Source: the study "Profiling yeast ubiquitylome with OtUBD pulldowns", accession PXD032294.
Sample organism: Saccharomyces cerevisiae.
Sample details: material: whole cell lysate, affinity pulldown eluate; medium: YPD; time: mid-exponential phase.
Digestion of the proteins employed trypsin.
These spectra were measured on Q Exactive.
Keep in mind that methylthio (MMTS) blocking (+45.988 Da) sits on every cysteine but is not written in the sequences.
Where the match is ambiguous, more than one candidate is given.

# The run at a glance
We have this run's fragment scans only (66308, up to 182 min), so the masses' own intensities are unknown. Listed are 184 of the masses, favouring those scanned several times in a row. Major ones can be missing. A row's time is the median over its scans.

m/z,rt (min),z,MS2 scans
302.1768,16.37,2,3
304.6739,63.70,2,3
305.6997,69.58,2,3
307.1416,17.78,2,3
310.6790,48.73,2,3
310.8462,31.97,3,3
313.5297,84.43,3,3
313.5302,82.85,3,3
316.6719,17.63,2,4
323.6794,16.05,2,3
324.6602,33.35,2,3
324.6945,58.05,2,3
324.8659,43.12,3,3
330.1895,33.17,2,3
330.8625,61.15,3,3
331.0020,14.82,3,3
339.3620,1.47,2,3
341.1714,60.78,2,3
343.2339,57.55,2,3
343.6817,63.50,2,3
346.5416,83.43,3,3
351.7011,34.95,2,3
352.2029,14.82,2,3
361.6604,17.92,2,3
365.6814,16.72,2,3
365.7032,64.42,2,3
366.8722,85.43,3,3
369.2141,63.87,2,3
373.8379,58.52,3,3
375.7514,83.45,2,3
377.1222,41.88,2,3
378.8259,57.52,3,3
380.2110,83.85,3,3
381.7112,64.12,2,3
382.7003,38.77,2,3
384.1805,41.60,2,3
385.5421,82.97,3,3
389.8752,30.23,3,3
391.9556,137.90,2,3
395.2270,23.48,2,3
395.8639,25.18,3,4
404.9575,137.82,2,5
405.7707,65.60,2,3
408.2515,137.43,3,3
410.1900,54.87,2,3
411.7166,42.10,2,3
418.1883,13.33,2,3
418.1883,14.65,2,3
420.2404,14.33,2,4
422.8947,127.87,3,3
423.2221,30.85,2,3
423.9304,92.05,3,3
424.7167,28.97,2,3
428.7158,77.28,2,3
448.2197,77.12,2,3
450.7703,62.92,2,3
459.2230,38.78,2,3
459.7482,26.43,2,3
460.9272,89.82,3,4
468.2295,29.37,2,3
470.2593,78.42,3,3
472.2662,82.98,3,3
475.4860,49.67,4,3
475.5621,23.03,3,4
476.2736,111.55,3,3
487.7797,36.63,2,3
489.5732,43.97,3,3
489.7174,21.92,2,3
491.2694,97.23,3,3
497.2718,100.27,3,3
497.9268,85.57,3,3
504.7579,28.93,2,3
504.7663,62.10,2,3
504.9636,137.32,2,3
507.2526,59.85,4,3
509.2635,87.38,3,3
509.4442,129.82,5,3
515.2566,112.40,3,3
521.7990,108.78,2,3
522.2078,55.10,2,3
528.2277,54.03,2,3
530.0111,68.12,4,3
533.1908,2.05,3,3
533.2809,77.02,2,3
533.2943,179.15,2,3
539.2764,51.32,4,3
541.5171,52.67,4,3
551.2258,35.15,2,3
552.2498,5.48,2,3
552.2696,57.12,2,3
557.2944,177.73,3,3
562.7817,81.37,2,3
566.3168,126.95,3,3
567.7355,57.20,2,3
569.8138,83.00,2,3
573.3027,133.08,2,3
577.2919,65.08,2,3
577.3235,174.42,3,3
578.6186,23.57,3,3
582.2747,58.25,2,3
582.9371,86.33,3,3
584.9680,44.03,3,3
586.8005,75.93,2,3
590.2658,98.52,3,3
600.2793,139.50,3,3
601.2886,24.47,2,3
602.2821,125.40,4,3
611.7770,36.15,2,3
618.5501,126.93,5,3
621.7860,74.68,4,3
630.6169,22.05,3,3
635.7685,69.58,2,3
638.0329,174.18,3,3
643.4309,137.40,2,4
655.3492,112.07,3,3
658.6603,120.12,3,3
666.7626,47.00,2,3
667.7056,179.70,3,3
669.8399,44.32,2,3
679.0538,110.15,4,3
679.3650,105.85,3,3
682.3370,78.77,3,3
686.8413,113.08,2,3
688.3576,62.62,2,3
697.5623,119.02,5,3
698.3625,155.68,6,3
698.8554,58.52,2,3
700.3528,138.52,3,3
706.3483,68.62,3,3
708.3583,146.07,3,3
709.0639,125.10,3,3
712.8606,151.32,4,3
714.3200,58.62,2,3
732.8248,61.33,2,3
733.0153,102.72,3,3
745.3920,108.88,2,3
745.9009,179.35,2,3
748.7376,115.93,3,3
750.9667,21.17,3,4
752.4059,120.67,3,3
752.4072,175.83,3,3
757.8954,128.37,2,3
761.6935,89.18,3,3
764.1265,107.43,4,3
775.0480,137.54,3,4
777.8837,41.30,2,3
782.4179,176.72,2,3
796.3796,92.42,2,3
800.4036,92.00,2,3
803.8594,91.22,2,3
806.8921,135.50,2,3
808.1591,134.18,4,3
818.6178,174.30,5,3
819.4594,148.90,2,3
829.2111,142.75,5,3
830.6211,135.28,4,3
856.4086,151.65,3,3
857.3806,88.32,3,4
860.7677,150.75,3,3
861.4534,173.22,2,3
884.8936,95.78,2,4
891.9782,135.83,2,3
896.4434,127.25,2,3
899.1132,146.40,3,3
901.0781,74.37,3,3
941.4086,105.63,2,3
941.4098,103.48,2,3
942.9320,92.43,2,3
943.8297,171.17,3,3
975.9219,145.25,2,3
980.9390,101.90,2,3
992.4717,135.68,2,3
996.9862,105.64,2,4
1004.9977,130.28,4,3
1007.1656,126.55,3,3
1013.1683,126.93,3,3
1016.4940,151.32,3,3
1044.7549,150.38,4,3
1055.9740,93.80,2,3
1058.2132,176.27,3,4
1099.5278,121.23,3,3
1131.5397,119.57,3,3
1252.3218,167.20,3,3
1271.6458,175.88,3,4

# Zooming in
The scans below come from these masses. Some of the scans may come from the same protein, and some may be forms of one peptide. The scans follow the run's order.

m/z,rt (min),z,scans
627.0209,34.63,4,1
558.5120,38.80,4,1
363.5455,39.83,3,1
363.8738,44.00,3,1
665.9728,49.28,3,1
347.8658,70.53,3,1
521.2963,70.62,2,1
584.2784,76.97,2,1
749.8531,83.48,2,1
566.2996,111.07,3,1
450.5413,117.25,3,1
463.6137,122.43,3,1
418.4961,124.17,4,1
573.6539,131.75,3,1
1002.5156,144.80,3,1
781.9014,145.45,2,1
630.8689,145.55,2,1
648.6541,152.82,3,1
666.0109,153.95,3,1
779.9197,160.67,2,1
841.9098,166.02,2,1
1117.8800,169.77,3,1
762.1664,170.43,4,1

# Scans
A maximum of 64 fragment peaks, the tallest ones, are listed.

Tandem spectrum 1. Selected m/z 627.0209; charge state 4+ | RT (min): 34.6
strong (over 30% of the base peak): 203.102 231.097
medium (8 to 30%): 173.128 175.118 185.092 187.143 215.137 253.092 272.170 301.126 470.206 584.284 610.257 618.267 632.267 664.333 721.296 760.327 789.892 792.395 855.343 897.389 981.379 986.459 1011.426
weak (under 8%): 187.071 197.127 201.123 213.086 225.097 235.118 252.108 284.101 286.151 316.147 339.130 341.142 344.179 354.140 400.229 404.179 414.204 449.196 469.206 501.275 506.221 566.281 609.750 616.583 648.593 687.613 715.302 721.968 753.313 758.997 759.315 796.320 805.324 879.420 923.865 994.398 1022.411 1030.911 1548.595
Peak annotations: 175.118 -> y1 +R | 404.179 -> y3 +ND | 632.267 -> y5 +NN | 760.327 -> y6 +Q | 897.389 -> y7 +H | 449.196 -> y7 2+ | 1011.426 -> y8 +N | 506.221 -> y8 2+ | 618.267 -> y10 2+ +SH | 855.343 -> y14 2+ | 923.865 -> y15 2+ +H | 981.379 -> y16 2+ +D | 1030.911 -> y17 2+ +V | 687.613 -> y17 3+ | 721.296 -> y18 3+ +T | 758.997 -> y19 3+ +I | 231.097 -> b2 +TE | 344.179 -> b3 +I | 994.398 -> y8-NH3 | 609.750 -> y10-NH3 2+ | 1022.411 -> y17-NH3 2+ | 213.086 -> b2-H2O | 879.420 -> b8-H2O | 796.320 -> b14-NH3 2+ | 203.102 -> a2 | 173.128 -> internal TV-CO | 187.143 -> internal IT-CO | 197.127 -> internal IT-H2O | 201.123 -> internal TV | 215.137 -> internal IT | 225.097 -> internal SH | 252.108 -> internal HN | 253.092 -> internal DH | 316.147 -> internal TVD | 354.140 -> internal DHT
Proposed peptides:
1. TEITVDHTEEDSHNHQNNNDR [0.99]
Source protein: Manganese transporter SMF1 (SMF1, P38925)

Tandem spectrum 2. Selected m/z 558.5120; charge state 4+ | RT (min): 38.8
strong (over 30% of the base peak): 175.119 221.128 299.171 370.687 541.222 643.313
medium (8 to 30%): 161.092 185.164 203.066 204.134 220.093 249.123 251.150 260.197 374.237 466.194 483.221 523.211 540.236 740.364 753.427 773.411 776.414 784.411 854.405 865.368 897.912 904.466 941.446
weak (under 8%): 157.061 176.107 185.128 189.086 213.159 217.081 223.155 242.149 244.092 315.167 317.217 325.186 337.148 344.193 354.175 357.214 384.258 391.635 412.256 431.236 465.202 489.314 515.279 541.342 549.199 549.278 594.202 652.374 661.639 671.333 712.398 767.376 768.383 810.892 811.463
Peak annotations: 175.119 -> y1 +R | 489.314 -> y4 +VSK | 652.374 -> y5 +Y | 753.427 -> y6 +T | 767.376 -> y12 2+ | 810.892 -> y13 2+ +S | 854.405 -> y14 2+ +S | 897.912 -> y15 2+ +S | 941.446 -> y16 2+ +S | 661.639 -> y17 3+ +T | 249.123 -> b2 +TF | 466.194 -> b9-H2O 2+ | 221.128 -> a2
Proposed peptides:
1. TFTSSSSNHEREDTYVSKR [0.99]
Source protein: Manganese transporter SMF1 (SMF1, P38925)

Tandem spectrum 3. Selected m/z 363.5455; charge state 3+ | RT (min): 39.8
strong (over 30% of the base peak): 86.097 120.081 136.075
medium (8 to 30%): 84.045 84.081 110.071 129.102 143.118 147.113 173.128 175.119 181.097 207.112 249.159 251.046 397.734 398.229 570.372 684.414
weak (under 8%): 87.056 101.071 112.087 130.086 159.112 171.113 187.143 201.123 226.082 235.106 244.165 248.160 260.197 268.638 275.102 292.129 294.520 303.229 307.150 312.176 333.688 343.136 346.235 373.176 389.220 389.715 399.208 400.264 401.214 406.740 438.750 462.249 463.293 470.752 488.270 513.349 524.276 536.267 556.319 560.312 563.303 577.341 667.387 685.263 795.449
Peak annotations: 147.113 -> y1 +K | 244.165 -> y2 +P | 400.264 -> y3 +R | 513.349 -> y4 +I | 570.372 -> y5 +G | 684.414 -> y6 +N | 406.740 -> y7 2+ +Q | 488.270 -> y8 2+ +Y | 129.102 -> y1-H2O | 130.086 -> y1-NH3 | 667.387 -> y6-NH3 | 795.449 -> y7-NH3 | 398.229 -> y7-NH3 2+ | 249.159 -> a2 | 143.118 -> internal GI-CO | 171.113 -> internal GI | 292.129 -> internal YQ | 84.045 -> imm. Q-NH3 | 84.081 -> imm. K-NH3 | 86.097 -> imm. L/I | 87.056 -> imm. N | 101.071 -> imm. Q | 112.087 -> imm. R-NH3 | 136.075 -> imm. Y
Proposed peptides:
1. LYQNGIRPK [0.99]
Source protein: Ran GTPase-activating protein 1 (RNA1, P11745)

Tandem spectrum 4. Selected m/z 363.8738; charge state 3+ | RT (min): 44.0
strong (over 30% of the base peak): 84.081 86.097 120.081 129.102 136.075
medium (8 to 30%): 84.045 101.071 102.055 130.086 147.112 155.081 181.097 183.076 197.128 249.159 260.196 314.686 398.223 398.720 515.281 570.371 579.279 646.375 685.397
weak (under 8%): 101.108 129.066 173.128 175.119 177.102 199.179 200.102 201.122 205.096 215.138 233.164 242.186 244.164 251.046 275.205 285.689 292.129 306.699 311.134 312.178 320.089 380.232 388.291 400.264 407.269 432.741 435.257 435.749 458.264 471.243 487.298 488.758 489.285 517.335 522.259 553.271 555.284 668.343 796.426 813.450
Relative to scan 3, the neutral mass is about 0.98 Da heavier. The peaks in common include scan 3's y1, y2, y3 and y5. Moved by the same mass, divided by the ion's charge: that scan's y6 to 685.397, y8 2+ to 488.758.
Peak annotations: 147.112 -> y1 +K | 244.164 -> y2 +P | 400.264 -> y3 +R | 570.371 -> y5 +GI | 285.689 -> y5 2+ | 685.397 -> y6 +N(+0.98) | 813.450 -> y7 +Q | 488.758 -> y8 2+ +Y | 129.102 -> y1-H2O | 130.086 -> y1-NH3 | 796.426 -> y7-NH3 | 398.720 -> y7-NH3 2+ | 249.159 -> a2 | 84.045 -> imm. Q-NH3 | 84.081 -> imm. K-NH3 | 86.097 -> imm. L/I | 101.071 -> imm. Q | 101.108 -> imm. K | 136.075 -> imm. Y
Proposed peptides:
1. LYQN(+0.98)GIRPK [0.99]
Source protein: Ran GTPase-activating protein 1 (RNA1, P11745)

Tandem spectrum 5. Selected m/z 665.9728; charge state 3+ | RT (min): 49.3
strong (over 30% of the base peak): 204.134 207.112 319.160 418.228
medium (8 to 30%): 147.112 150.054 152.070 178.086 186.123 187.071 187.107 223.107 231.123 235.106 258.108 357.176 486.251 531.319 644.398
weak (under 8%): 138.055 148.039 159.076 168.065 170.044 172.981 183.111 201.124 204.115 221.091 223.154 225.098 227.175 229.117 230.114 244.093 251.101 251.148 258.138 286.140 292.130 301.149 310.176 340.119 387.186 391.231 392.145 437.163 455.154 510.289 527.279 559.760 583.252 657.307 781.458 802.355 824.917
Peak annotations: none
Proposed peptides: no confident match

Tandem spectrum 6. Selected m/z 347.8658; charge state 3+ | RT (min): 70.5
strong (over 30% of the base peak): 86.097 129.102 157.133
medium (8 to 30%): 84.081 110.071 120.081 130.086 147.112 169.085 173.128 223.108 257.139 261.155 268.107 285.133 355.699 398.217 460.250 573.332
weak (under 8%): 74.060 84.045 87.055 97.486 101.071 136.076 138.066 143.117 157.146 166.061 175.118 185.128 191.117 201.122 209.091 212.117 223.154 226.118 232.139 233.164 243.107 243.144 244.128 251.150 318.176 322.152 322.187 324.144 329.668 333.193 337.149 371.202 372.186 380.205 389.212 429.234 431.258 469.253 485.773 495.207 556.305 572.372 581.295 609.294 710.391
Peak annotations: 147.112 -> y1 +K | 74.060 -> y1 2+ | 261.155 -> y2 +N | 389.212 -> y3 +Q | 460.250 -> y4 +A | 573.332 -> y5 +L | 710.391 -> y6 +H | 355.699 -> y6 2+ | 429.234 -> y7 2+ +F | 485.773 -> y8 2+ +L | 185.128 -> b2 +AL | 469.253 -> b4 +FH | 129.102 -> y1-H2O | 130.086 -> y1-NH3 | 243.144 -> y2-H2O | 244.128 -> y2-NH3 | 371.202 -> y3-H2O | 372.186 -> y3-NH3 | 556.305 -> y5-NH3 | 157.133 -> a2 | 223.154 -> internal HL-CO | 243.107 -> internal QN | 251.150 -> internal HL | 257.139 -> internal FH-CO | 285.133 -> internal FH | 322.187 -> internal HLA | 398.217 -> internal LFH | 84.045 -> imm. Q-NH3 | 84.081 -> imm. K-NH3 | 86.097 -> imm. L/I | 87.055 -> imm. N | 101.071 -> imm. Q | 110.071 -> imm. H | 120.081 -> imm. F
Proposed peptides:
1. ALFHLAQNK [0.99]
Source protein: Ran GTPase-activating protein 1 (RNA1, P11745)

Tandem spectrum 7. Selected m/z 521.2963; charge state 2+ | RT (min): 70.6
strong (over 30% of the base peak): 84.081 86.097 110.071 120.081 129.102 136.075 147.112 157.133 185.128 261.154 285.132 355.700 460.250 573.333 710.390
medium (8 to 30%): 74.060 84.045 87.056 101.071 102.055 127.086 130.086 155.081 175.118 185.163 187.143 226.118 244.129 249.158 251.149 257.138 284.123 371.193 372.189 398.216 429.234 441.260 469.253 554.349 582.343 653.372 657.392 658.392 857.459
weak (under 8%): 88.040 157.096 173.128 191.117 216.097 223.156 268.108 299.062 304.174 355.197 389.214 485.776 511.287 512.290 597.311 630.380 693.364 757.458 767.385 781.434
Same neutral mass as scan 6, in a different charge state and at about the same time. Recurring here: that scan's y2, y3, y4, y5, y6, y6 2+, y7 2+ and y8 2+.
Peak annotations: 147.112 -> y1 +K | 261.154 -> y2 +N | 389.214 -> y3 +Q | 460.250 -> y4 +A | 573.333 -> y5 +L | 710.390 -> y6 +H | 355.700 -> y6 2+ | 857.459 -> y7 +F | 429.234 -> y7 2+ | 485.776 -> y8 2+ +L | 185.128 -> b2 +AL | 469.253 -> b4 +FH | 582.343 -> b5 +L | 653.372 -> b6 +A | 781.434 -> b7 +Q | 129.102 -> y1-H2O | 130.086 -> y1-NH3 | 244.129 -> y2-NH3 | 372.189 -> y3-NH3 | 693.364 -> y6-NH3 | 157.133 -> a2 | 441.260 -> a4 | 512.290 -> prec-H2O 2+ | 223.156 -> internal HL-CO | 251.149 -> internal HL | 257.138 -> internal FH-CO | 285.132 -> internal FH | 398.216 -> internal LFH | 84.045 -> imm. Q-NH3 | 84.081 -> imm. K-NH3 | 86.097 -> imm. L/I | 87.056 -> imm. N | 101.071 -> imm. Q | 110.071 -> imm. H | 120.081 -> imm. F
Proposed peptides:
1. ALFHLAQNK [0.99]
Source protein: Ran GTPase-activating protein 1 (RNA1, P11745)

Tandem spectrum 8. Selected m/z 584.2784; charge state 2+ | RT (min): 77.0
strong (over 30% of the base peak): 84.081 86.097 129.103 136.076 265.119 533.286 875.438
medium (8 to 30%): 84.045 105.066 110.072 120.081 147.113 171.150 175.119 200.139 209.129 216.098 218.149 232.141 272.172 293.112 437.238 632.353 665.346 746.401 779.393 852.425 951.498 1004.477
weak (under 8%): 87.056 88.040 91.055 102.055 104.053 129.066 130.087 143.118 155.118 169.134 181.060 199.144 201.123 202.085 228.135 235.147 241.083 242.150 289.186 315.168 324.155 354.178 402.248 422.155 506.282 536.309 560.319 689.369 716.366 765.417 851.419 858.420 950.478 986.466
Peak annotations: 175.119 -> y1 +R | 402.248 -> y3 +NI | 533.286 -> y4 +M | 632.353 -> y5 +V | 746.401 -> y6 +N | 875.438 -> y7 +E | 1004.477 -> y8 +E | 293.112 -> b2 +YE | 422.155 -> b3 +E | 858.420 -> y7-NH3 | 986.466 -> y8-H2O | 265.119 -> a2 | 200.139 -> internal NI-CO | 228.135 -> internal NI | 84.045 -> imm. E-H2O | 86.097 -> imm. L/I | 87.056 -> imm. N | 102.055 -> imm. E | 104.053 -> imm. M | 136.076 -> imm. Y
Proposed peptides:
1. YEENVMNIR [0.99]
Source protein: Serine/threonine-protein phosphatase 2B catalytic subunit A1 (CNA1, P23287)

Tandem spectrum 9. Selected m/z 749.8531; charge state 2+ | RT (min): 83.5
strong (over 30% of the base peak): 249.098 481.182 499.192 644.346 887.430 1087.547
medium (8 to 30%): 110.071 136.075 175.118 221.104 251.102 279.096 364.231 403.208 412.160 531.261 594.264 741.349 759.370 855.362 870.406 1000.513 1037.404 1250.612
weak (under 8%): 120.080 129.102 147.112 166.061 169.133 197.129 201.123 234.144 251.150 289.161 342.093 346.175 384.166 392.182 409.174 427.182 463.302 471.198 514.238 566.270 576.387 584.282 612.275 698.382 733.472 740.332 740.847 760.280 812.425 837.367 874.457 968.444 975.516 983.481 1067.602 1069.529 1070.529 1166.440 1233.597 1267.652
Peak annotations: 175.118 -> y1 +R | 289.161 -> y2 +N | 403.208 -> y3 +N | 531.261 -> y4 +Q | 644.346 -> y5 +L | 759.370 -> y6 +D | 887.430 -> y7 +Q | 1000.513 -> y8 +L | 1087.547 -> y9 +S | 1250.612 -> y10 +Y | 249.098 -> b2 +(-17.03)-QH | 412.160 -> b3 +Y | 499.192 -> b4 +S | 612.275 -> b5 +L | 740.332 -> b6 +Q | 855.362 -> b7 +D | 968.444 -> b8 +L | 514.238 -> y4-NH3 | 870.406 -> y7-NH3 | 983.481 -> y8-NH3 | 1069.529 -> y9-H2O | 1070.529 -> y9-NH3 | 481.182 -> b4-H2O | 594.264 -> b5-H2O | 221.104 -> a2 | 384.166 -> a3 | 471.198 -> a4 | 584.282 -> a5 | 740.847 -> prec-H2O 2+ | 201.123 -> internal SL | 251.102 -> internal YS | 110.071 -> imm. H | 136.075 -> imm. Y
Proposed peptides:
1. (-17.03)-QHYSLQDLQNNR [0.99]
Source protein: Importin subunit beta-2 (KAP104, P38217)

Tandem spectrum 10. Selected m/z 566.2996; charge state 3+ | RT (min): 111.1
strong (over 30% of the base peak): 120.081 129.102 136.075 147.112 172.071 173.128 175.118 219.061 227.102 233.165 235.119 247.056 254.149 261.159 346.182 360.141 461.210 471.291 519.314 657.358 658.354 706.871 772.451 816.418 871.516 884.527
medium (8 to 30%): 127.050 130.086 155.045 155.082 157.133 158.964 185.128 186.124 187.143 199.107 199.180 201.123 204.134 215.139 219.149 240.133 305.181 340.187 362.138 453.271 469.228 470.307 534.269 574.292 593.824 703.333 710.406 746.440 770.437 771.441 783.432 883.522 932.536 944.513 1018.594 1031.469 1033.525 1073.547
Peak annotations: 175.118 -> y1 +R | 346.182 -> y3 +GN | 461.210 -> y4 +N(+0.98) | 574.292 -> y5 +I | 703.333 -> y6 +E | 816.418 -> y7 +L | 944.513 -> y8 +K | 1073.547 -> y9 +E | 593.824 -> y10 2+ +L | 706.871 -> y12 2+ +PE | 172.071 -> b2 +GN | 155.045 -> b2-NH3 | 340.187 -> internal LPE | 453.271 -> internal LPEL | 469.228 -> internal PELE | 710.406 -> internal PELEKL
Proposed peptides:
1. GNLPELEKLEIN(+0.98)GNR [0.98]
Source protein: Ran GTPase-activating protein 1 (RNA1, P11745)

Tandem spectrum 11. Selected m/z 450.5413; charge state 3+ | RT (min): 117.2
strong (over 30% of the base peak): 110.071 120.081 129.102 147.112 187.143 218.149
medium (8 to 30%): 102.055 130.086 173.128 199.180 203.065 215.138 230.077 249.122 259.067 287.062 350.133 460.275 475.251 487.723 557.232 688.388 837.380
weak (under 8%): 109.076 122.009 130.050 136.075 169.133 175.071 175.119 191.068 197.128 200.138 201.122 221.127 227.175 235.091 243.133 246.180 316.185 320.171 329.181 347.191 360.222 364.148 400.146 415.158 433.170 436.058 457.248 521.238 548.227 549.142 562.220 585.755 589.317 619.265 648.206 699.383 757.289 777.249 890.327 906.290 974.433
Peak annotations: 147.112 -> y1 +K | 218.149 -> y2 +A | 347.191 -> y3 +E | 460.275 -> y4 +L | 589.317 -> y5 +E | 688.388 -> y6 +V | 837.380 -> y7 +C | 974.433 -> y8 +H | 487.723 -> y8 2+ | 562.220 -> y9 2+ +C | 227.175 -> b2 +IL | 890.327 -> b7 | 129.102 -> y1-H2O | 130.086 -> y1-NH3 | 200.138 -> y2-H2O | 201.122 -> y2-NH3 | 329.181 -> y3-H2O | 199.180 -> a2 | 400.146 -> internal LCH | 436.058 -> internal CHC | 549.142 -> internal LCHC | 102.055 -> imm. E | 110.071 -> imm. H
Proposed peptides:
1. ILCHCVELEAK [0.99]
Source protein: Importin subunit beta-2 (KAP104, P38217)

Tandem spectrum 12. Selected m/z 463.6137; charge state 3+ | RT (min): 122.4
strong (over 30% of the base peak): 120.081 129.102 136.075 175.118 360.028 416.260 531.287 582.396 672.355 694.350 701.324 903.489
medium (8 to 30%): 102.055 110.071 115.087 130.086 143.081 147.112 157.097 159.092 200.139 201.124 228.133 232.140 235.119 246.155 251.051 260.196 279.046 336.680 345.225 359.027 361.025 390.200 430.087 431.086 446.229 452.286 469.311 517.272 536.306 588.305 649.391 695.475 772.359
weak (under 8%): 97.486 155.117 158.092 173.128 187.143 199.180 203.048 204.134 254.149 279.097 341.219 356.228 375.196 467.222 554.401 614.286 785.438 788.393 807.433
Peak annotations: 175.118 -> y1 +R | 232.140 -> y2 +G | 345.225 -> y3 +I | 416.260 -> y4 +A | 531.287 -> y5 +D | 694.350 -> y6 +Y | 807.433 -> y7 +L | 356.228 -> b3 +KNL | 469.311 -> b4 +I | 582.396 -> b5 +I | 695.475 -> b6 +L | 158.092 -> y1-NH3 | 903.489 -> y8-NH3 | 452.286 -> b4-NH3 | 554.401 -> a5 | 341.219 -> internal NLI | 136.075 -> imm. Y
Proposed peptides:
1. KNLIILYDAIGR [0.99]
Source protein: Importin subunit beta-2 (KAP104, P38217)

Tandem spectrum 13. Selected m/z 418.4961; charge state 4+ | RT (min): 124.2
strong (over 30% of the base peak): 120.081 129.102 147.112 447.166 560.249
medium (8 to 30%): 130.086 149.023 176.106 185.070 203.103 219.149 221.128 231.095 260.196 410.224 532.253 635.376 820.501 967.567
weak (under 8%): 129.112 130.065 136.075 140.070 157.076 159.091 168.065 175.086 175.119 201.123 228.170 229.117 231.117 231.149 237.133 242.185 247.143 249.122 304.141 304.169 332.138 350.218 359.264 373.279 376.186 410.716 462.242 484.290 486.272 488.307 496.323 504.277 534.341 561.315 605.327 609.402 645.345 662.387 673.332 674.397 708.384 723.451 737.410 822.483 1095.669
Peak annotations: 147.112 -> y1 +K | 260.196 -> y2 +L | 359.264 -> y3 +V | 496.323 -> y4 +H | 609.402 -> y5 +L | 723.451 -> y6 +N | 820.501 -> y7 +P | 967.567 -> y8 +F | 484.290 -> y8 2+ | 1095.669 -> y9 +K | 662.387 -> y11 2+ +EV | 247.143 -> b2 +VF | 129.102 -> y1-H2O | 130.086 -> y1-NH3 | 242.185 -> y2-H2O | 219.149 -> a2 | 350.218 -> internal LHV | 462.242 -> internal PNLH | 504.277 -> internal EVKF | 561.315 -> internal PNLHV | 674.397 -> internal PNLHVL | 120.081 -> imm. F
Proposed peptides:
1. VFTEVKFPNLHVLK [0.99]
Source protein: Ran GTPase-activating protein 1 (RNA1, P11745)

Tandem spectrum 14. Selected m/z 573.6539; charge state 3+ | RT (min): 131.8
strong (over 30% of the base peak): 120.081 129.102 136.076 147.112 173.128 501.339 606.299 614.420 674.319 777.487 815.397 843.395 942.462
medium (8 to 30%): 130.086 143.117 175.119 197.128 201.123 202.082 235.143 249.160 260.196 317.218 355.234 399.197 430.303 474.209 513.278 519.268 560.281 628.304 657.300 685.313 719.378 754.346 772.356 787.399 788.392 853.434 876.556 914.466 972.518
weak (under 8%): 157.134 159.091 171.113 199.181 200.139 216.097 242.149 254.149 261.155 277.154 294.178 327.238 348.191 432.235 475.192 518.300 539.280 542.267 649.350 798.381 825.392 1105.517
Peak annotations: 147.112 -> y1 +K | 260.196 -> y2 +L | 317.218 -> y3 +G | 430.303 -> y4 +L | 501.339 -> y5 +A | 614.420 -> y6 +L | 777.487 -> y7 +Y | 876.556 -> y8 +V | 513.278 -> b4 | 628.304 -> b5 +N(+0.98) | 772.356 -> b7 +GS | 843.395 -> b8 +A | 942.462 -> b9 +V | 1105.517 -> b10 +Y | 129.102 -> y1-H2O | 130.086 -> y1-NH3 | 754.346 -> b7-H2O | 815.397 -> a8 | 914.466 -> a9 | 143.117 -> internal AV-CO | 171.113 -> internal AV | 216.097 -> internal GSA | 242.149 -> internal ALG | 249.160 -> internal YL-CO | 277.154 -> internal YL | 348.191 -> internal YLA | 355.234 -> internal LALG | 136.076 -> imm. Y
Proposed peptides:
1. NRLEN(+0.98)GSAVYLALGLK [0.95]
Source protein: Ran GTPase-activating protein 1 (RNA1, P11745)

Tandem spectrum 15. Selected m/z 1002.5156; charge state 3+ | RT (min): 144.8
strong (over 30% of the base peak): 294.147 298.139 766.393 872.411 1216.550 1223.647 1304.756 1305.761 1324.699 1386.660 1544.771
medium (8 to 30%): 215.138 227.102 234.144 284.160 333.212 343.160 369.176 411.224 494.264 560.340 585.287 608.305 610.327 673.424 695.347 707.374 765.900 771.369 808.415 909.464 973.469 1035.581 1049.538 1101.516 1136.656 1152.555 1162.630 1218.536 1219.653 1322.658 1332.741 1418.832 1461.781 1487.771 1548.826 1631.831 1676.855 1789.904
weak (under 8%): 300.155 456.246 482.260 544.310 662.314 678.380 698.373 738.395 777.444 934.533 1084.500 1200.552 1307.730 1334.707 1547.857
Peak annotations: none
Proposed peptides: unknown
A peptide near this m/z would explain some peaks: TLSASGYTSTTNFLNLVSK [z=2] - 215.138 -> b2 | 234.144 -> y2 | 333.212 -> y3 | 560.340 -> y5 | 673.424 -> y6 | 934.533 -> y8 | 1035.581 -> y9 | 1487.771 -> y13 | 1631.831 -> y15 | 1789.904 -> y17

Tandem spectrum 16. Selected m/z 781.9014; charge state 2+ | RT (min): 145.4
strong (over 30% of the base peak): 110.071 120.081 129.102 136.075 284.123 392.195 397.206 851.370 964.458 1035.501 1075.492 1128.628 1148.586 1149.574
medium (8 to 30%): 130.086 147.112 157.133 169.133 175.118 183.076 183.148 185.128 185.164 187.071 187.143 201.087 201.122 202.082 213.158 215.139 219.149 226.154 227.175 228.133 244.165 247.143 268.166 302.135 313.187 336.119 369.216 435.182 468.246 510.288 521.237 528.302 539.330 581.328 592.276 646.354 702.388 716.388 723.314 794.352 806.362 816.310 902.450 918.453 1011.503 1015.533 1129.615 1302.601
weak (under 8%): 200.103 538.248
Peak annotations: 147.112 -> y1 +K | 392.195 -> y4 +GGM | 521.237 -> y5 +E | 592.276 -> y6 +A | 723.314 -> y7 +M | 794.352 -> y8 +A | 851.370 -> y9 +G | 964.458 -> y10 +L | 1035.501 -> y11 +A | 1148.586 -> y12 +L | 201.087 -> b2 +EA | 302.135 -> b3 +T | 528.302 -> b5 +IL | 129.102 -> y1-H2O | 130.086 -> y1-NH3 | 183.076 -> b2-H2O | 284.123 -> b3-H2O | 397.206 -> b4-H2O | 510.288 -> b5-H2O | 581.328 -> b6-H2O | 313.187 -> internal ALGA
Proposed peptides:
1. EATILALGAMAEGGMK [0.99]
Source protein: Importin subunit beta-2 (KAP104, P38217)

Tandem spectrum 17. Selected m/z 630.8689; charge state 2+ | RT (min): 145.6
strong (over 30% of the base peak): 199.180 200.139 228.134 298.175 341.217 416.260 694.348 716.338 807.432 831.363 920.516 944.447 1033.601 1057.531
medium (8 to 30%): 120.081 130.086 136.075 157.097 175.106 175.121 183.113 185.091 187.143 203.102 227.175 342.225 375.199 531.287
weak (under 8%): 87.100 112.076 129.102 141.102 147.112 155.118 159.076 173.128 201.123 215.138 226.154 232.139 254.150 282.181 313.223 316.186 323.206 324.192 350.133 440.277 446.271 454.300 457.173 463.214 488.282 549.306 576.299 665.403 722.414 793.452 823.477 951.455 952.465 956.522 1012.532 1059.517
Compared with scan 12, the neutral mass is about 128.10 Da lighter. The peaks in common include scan 12's y1, y2, y4, y5, y6 and y7. Shifted by that mass: scan 12's b3 to 228.134 (b2 here), b4 to 341.217 (b3 here), b5 to 454.300 (b4 here).
Peak annotations: 175.121 -> y1 +R | 232.139 -> y2 +G | 416.260 -> y4 +AI | 531.287 -> y5 +D | 694.348 -> y6 +Y | 807.432 -> y7 +L | 920.516 -> y8 +I | 1033.601 -> y9 +I | 228.134 -> b2 +NL | 341.217 -> b3 +I | 454.300 -> b4 +I | 323.206 -> b3-H2O | 324.192 -> b3-NH3 | 200.139 -> a2 | 313.223 -> a3 | 199.180 -> internal LI-CO | 227.175 -> internal LI | 350.133 -> internal YDA | 463.214 -> internal LYDA | 136.075 -> imm. Y
Proposed peptides:
1. NLIILYDAIGR [0.99]
Source protein: Importin subunit beta-2 (KAP104, P38217)

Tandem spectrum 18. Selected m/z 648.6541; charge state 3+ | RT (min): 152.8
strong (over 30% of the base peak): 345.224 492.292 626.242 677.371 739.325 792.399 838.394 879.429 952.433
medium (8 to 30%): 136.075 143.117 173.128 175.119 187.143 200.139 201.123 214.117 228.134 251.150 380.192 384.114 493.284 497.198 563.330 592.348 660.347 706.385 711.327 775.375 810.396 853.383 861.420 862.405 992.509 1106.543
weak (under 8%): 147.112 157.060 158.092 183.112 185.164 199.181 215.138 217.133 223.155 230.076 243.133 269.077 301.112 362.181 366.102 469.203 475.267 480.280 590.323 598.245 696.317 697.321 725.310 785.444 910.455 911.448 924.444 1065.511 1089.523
Peak annotations: 175.119 -> y1 +R | 345.224 -> y3 +GL | 492.292 -> y4 +F | 563.330 -> y5 +A | 677.371 -> y6 +N | 792.399 -> y7 +D | 879.429 -> y8 +S | 992.509 -> y9 +L | 1106.543 -> y10 +N | 384.114 -> b3 +CPH | 497.198 -> b4 +L | 626.242 -> b5 +E | 739.325 -> b6 +I | 838.394 -> b7 +V | 952.433 -> b8 +N | 1065.511 -> b9 +L | 158.092 -> y1-NH3 | 475.267 -> y4-NH3 | 660.347 -> y6-NH3 | 775.375 -> y7-NH3 | 861.420 -> y8-H2O | 862.405 -> y8-NH3 | 1089.523 -> y10-NH3 | 366.102 -> b3-H2O | 469.203 -> a4 | 598.245 -> a5 | 711.327 -> a6 | 810.396 -> a7 | 924.444 -> a8 | 173.128 -> internal LS-CO | 183.112 -> internal LS-H2O | 200.139 -> internal NL-CO | 201.123 -> internal LS | 214.117 -> internal VN | 215.138 -> internal LE-CO | 223.155 -> internal HL-CO | 228.134 -> internal NL | 230.076 -> internal DN | 243.133 -> internal LE | 251.150 -> internal HL | 301.112 -> internal DNA | 362.181 -> internal HLE-H2O | 380.192 -> internal HLE
Proposed peptides:
1. CPHLEIVNLSDNAFGLR [0.99]
Source protein: Ran GTPase-activating protein 1 (RNA1, P11745)

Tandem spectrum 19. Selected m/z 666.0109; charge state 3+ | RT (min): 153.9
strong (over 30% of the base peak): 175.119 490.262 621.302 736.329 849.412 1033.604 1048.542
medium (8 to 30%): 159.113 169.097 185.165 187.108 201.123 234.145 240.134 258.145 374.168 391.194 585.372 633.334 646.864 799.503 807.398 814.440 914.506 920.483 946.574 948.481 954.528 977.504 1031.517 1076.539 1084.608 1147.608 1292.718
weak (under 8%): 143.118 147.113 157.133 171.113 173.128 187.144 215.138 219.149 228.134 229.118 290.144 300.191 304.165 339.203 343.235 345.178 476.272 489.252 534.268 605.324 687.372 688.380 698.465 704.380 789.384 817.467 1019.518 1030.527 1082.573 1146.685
Peak annotations: 175.119 -> y1 +R | 290.144 -> y2 +D | 391.194 -> y3 +T | 490.262 -> y4 +V | 621.302 -> y5 +M | 736.329 -> y6 +D | 849.412 -> y7 +L | 948.481 -> y8 +V | 1019.518 -> y9 +A | 1076.539 -> y10 +G | 534.268 -> b4 | 633.334 -> b5 +V | 807.398 -> b7 +SS | 920.483 -> b8 +L | 977.504 -> b9 +G | 489.252 -> b9 2+ | 1048.542 -> b10 +A | 1147.608 -> b11 +V | 374.168 -> y3-NH3 | 789.384 -> b7-H2O | 1030.527 -> b10-H2O | 1031.517 -> b10-NH3 | 143.118 -> internal LG-CO | 159.113 -> internal VS-CO | 169.097 -> internal VS-H2O | 171.113 -> internal LG | 173.128 -> internal SL-CO | 187.108 -> internal VS | 201.123 -> internal SL | 228.134 -> internal QV | 229.118 -> internal LD | 240.134 -> internal SLG-H2O | 258.145 -> internal SLG | 345.178 -> internal SSLG
Proposed peptides:
1. KYNQVSSLGAVLDMVTDR [0.99]
Source protein: CDP-diacylglycerol--inositol 3-phosphatidyltransferase (PIS1, P06197)

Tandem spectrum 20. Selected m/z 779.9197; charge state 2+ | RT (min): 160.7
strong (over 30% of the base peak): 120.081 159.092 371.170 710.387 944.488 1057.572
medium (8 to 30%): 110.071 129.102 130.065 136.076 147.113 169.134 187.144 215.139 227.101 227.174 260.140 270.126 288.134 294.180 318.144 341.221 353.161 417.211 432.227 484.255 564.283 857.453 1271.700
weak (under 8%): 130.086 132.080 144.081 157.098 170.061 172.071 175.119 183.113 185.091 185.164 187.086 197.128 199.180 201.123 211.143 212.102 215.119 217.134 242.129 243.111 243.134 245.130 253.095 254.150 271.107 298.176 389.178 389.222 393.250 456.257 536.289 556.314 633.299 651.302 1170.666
Peak annotations: 147.113 -> y1 +K | 294.180 -> y2 +F | 393.250 -> y3 +V | 556.314 -> y4 +Y | 710.387 -> y6 +PG | 857.453 -> y7 +F | 944.488 -> y8 +S | 1057.572 -> y9 +I | 1170.666 -> y10 +I | 1271.700 -> y11 +T | 288.134 -> b2 +WT | 389.178 -> b3 +T | 129.102 -> y1-H2O | 130.086 -> y1-NH3 | 270.126 -> b2-H2O | 371.170 -> b3-H2O | 484.255 -> b4-H2O | 260.140 -> a2 | 183.113 -> internal IS-H2O | 187.144 -> internal TI-CO | 197.128 -> internal TI-H2O | 199.180 -> internal II-CO | 201.123 -> internal IS | 215.139 -> internal TI | 217.134 -> internal FP-CO | 227.174 -> internal II | 245.130 -> internal FP | 318.144 -> internal PGY | 417.211 -> internal PGYV | 564.283 -> internal PGYVF | 120.081 -> imm. F | 136.076 -> imm. Y | 159.092 -> imm. W
Proposed peptides:
1. WTTIISFPGYVFK [0.99]
Source protein: CDP-diacylglycerol--inositol 3-phosphatidyltransferase (PIS1, P06197)

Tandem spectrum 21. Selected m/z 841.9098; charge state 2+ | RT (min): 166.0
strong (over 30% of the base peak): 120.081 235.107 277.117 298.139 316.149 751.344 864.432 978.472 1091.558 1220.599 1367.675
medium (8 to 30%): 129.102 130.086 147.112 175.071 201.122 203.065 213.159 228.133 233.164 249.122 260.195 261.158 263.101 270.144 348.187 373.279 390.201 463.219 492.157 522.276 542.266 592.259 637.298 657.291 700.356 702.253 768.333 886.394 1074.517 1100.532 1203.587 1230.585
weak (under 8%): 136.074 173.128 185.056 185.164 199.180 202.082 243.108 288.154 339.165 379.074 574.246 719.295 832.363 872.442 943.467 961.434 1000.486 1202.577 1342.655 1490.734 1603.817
Peak annotations: 147.112 -> y1 +K | 260.195 -> y2 +L | 373.279 -> y3 +L | 522.276 -> y4 +C | 637.298 -> y5 +D | 751.344 -> y6 +N | 864.432 -> y7 +L | 978.472 -> y8 +N | 1091.558 -> y9 +L | 1220.599 -> y10 +E | 1367.675 -> y11 +F | 203.065 -> b2 +DS | 316.149 -> b3 +L | 463.219 -> b4 +F | 592.259 -> b5 +E | 129.102 -> y1-H2O | 130.086 -> y1-NH3 | 961.434 -> y8-NH3 | 1074.517 -> y9-NH3 | 1202.577 -> y10-H2O | 185.056 -> b2-H2O | 298.139 -> b3-H2O | 574.246 -> b5-H2O | 175.071 -> a2 | 288.154 -> a3 | 173.128 -> internal SL-CO | 201.122 -> internal SL | 228.133 -> internal LN | 233.164 -> internal LF-CO | 249.122 -> internal FE-CO | 261.158 -> internal LF | 277.117 -> internal FE | 379.074 -> internal NDC | 390.201 -> internal LFE | 492.157 -> internal LNDC | 120.081 -> imm. F
Proposed peptides:
1. DSLFELNLNDCLLK [0.99]
Source protein: Ran GTPase-activating protein 1 (RNA1, P11745)

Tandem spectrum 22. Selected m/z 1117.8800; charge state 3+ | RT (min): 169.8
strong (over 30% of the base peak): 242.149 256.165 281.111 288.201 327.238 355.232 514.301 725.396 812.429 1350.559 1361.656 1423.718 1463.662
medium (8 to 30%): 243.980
Peak annotations: 288.201 -> y2 +IR | 514.301 -> y4 +PE | 725.396 -> y6 +PN | 812.429 -> y7 +S | 1350.559 -> y11 | 1463.662 -> y12 +L | 1361.656 -> b12 | 242.149 -> internal LQ | 355.232 -> internal LQL
Proposed peptides:
1. ASTWKPAEDYVLQLATLLQNCM(+15.99)SPNPEIR via the M+1 peak [0.90]
Source protein: Importin subunit beta-2 (KAP104, P38217)

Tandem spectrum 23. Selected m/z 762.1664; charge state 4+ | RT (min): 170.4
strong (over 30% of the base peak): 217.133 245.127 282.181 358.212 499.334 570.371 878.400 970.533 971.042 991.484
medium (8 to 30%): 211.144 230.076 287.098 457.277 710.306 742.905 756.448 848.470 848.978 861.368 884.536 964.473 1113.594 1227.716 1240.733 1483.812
Peak annotations: 499.334 -> y4 | 570.371 -> y5 +A | 756.448 -> y6 +W | 884.536 -> y7 +K | 1113.594 -> y9 +ND | 1483.812 -> y12 +EQL | 848.470 -> y14 2+ +LV | 970.533 -> y16 2+ +PF | 710.306 -> b6 | 878.400 -> b8 +PA | 991.484 -> b9 +L | 861.368 -> b8-NH3 | 211.144 -> internal LP | 217.133 -> internal PF-CO | 230.076 -> internal ND | 245.127 -> internal PF | 282.181 -> internal LPA | 287.098 -> internal NDG | 358.212 -> internal IPF | 457.277 -> internal PFLV | 848.978 -> y14 2+ 13C | 971.042 -> y16 2+ 13C
Proposed peptides:
1. YFNDGLPALIPFLVEQLNDKWAPVRK via the M+2 peak [0.90]
Source protein: Importin subunit beta-2 (KAP104, P38217)

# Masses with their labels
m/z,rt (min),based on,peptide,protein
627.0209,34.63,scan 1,TEITVDHTEEDSHNHQNNNDR,SMF1
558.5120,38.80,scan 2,TFTSSSSNHEREDTYVSKR,SMF1
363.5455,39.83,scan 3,LYQNGIRPK,RNA1
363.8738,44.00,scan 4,LYQN(+0.98)GIRPK,RNA1
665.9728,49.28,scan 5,unlabelled,-
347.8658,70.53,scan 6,ALFHLAQNK,RNA1
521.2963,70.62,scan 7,ALFHLAQNK,RNA1
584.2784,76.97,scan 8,YEENVMNIR,CNA1
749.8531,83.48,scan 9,(-17.03)-QHYSLQDLQNNR,KAP104
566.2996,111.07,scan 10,GNLPELEKLEIN(+0.98)GNR,RNA1
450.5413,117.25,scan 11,ILCHCVELEAK,KAP104
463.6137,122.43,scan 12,KNLIILYDAIGR,KAP104
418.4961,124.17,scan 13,VFTEVKFPNLHVLK,RNA1
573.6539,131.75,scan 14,NRLEN(+0.98)GSAVYLALGLK,RNA1
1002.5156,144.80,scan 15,unlabelled,-
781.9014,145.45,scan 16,EATILALGAMAEGGMK,KAP104
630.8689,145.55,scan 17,NLIILYDAIGR,KAP104
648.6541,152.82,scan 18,CPHLEIVNLSDNAFGLR,RNA1
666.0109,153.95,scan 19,KYNQVSSLGAVLDMVTDR,PIS1
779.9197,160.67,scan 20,WTTIISFPGYVFK,PIS1
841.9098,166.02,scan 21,DSLFELNLNDCLLK,RNA1
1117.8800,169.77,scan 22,ASTWKPAEDYVLQLATLLQNCM(+15.99)SPNPEIR via the M+1 peak,KAP104
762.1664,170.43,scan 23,YFNDGLPALIPFLVEQLNDKWAPVRK via the M+2 peak,KAP104

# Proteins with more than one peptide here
- Scans 1 and 2: 2 peptides of Manganese transporter SMF1 (SMF1, P38925). These scans cover residues 48-66 and 492-512 of its 575 residues.
- Scans 3, 4, 6, 7, 10, 13, 14, 18 and 21: 7 peptides of Ran GTPase-activating protein 1 (RNA1, P11745). These scans cover residues 107-123, 159-167, 183-198, 209-217, 260-273, 283-296 and 318-332 of its 407 residues.
- Scans 9, 11, 12, 16, 17, 22 and 23: 7 peptides of Importin subunit beta-2 (KAP104, P38217). These scans cover residues 2-30, 65-76, 439-480, 561-572 and 637-647 of its 918 residues.
- Scans 19 and 20: 2 peptides of CDP-diacylglycerol--inositol 3-phosphatidyltransferase (PIS1, P06197). These scans cover residues 65-82 and 178-190 of its 220 residues.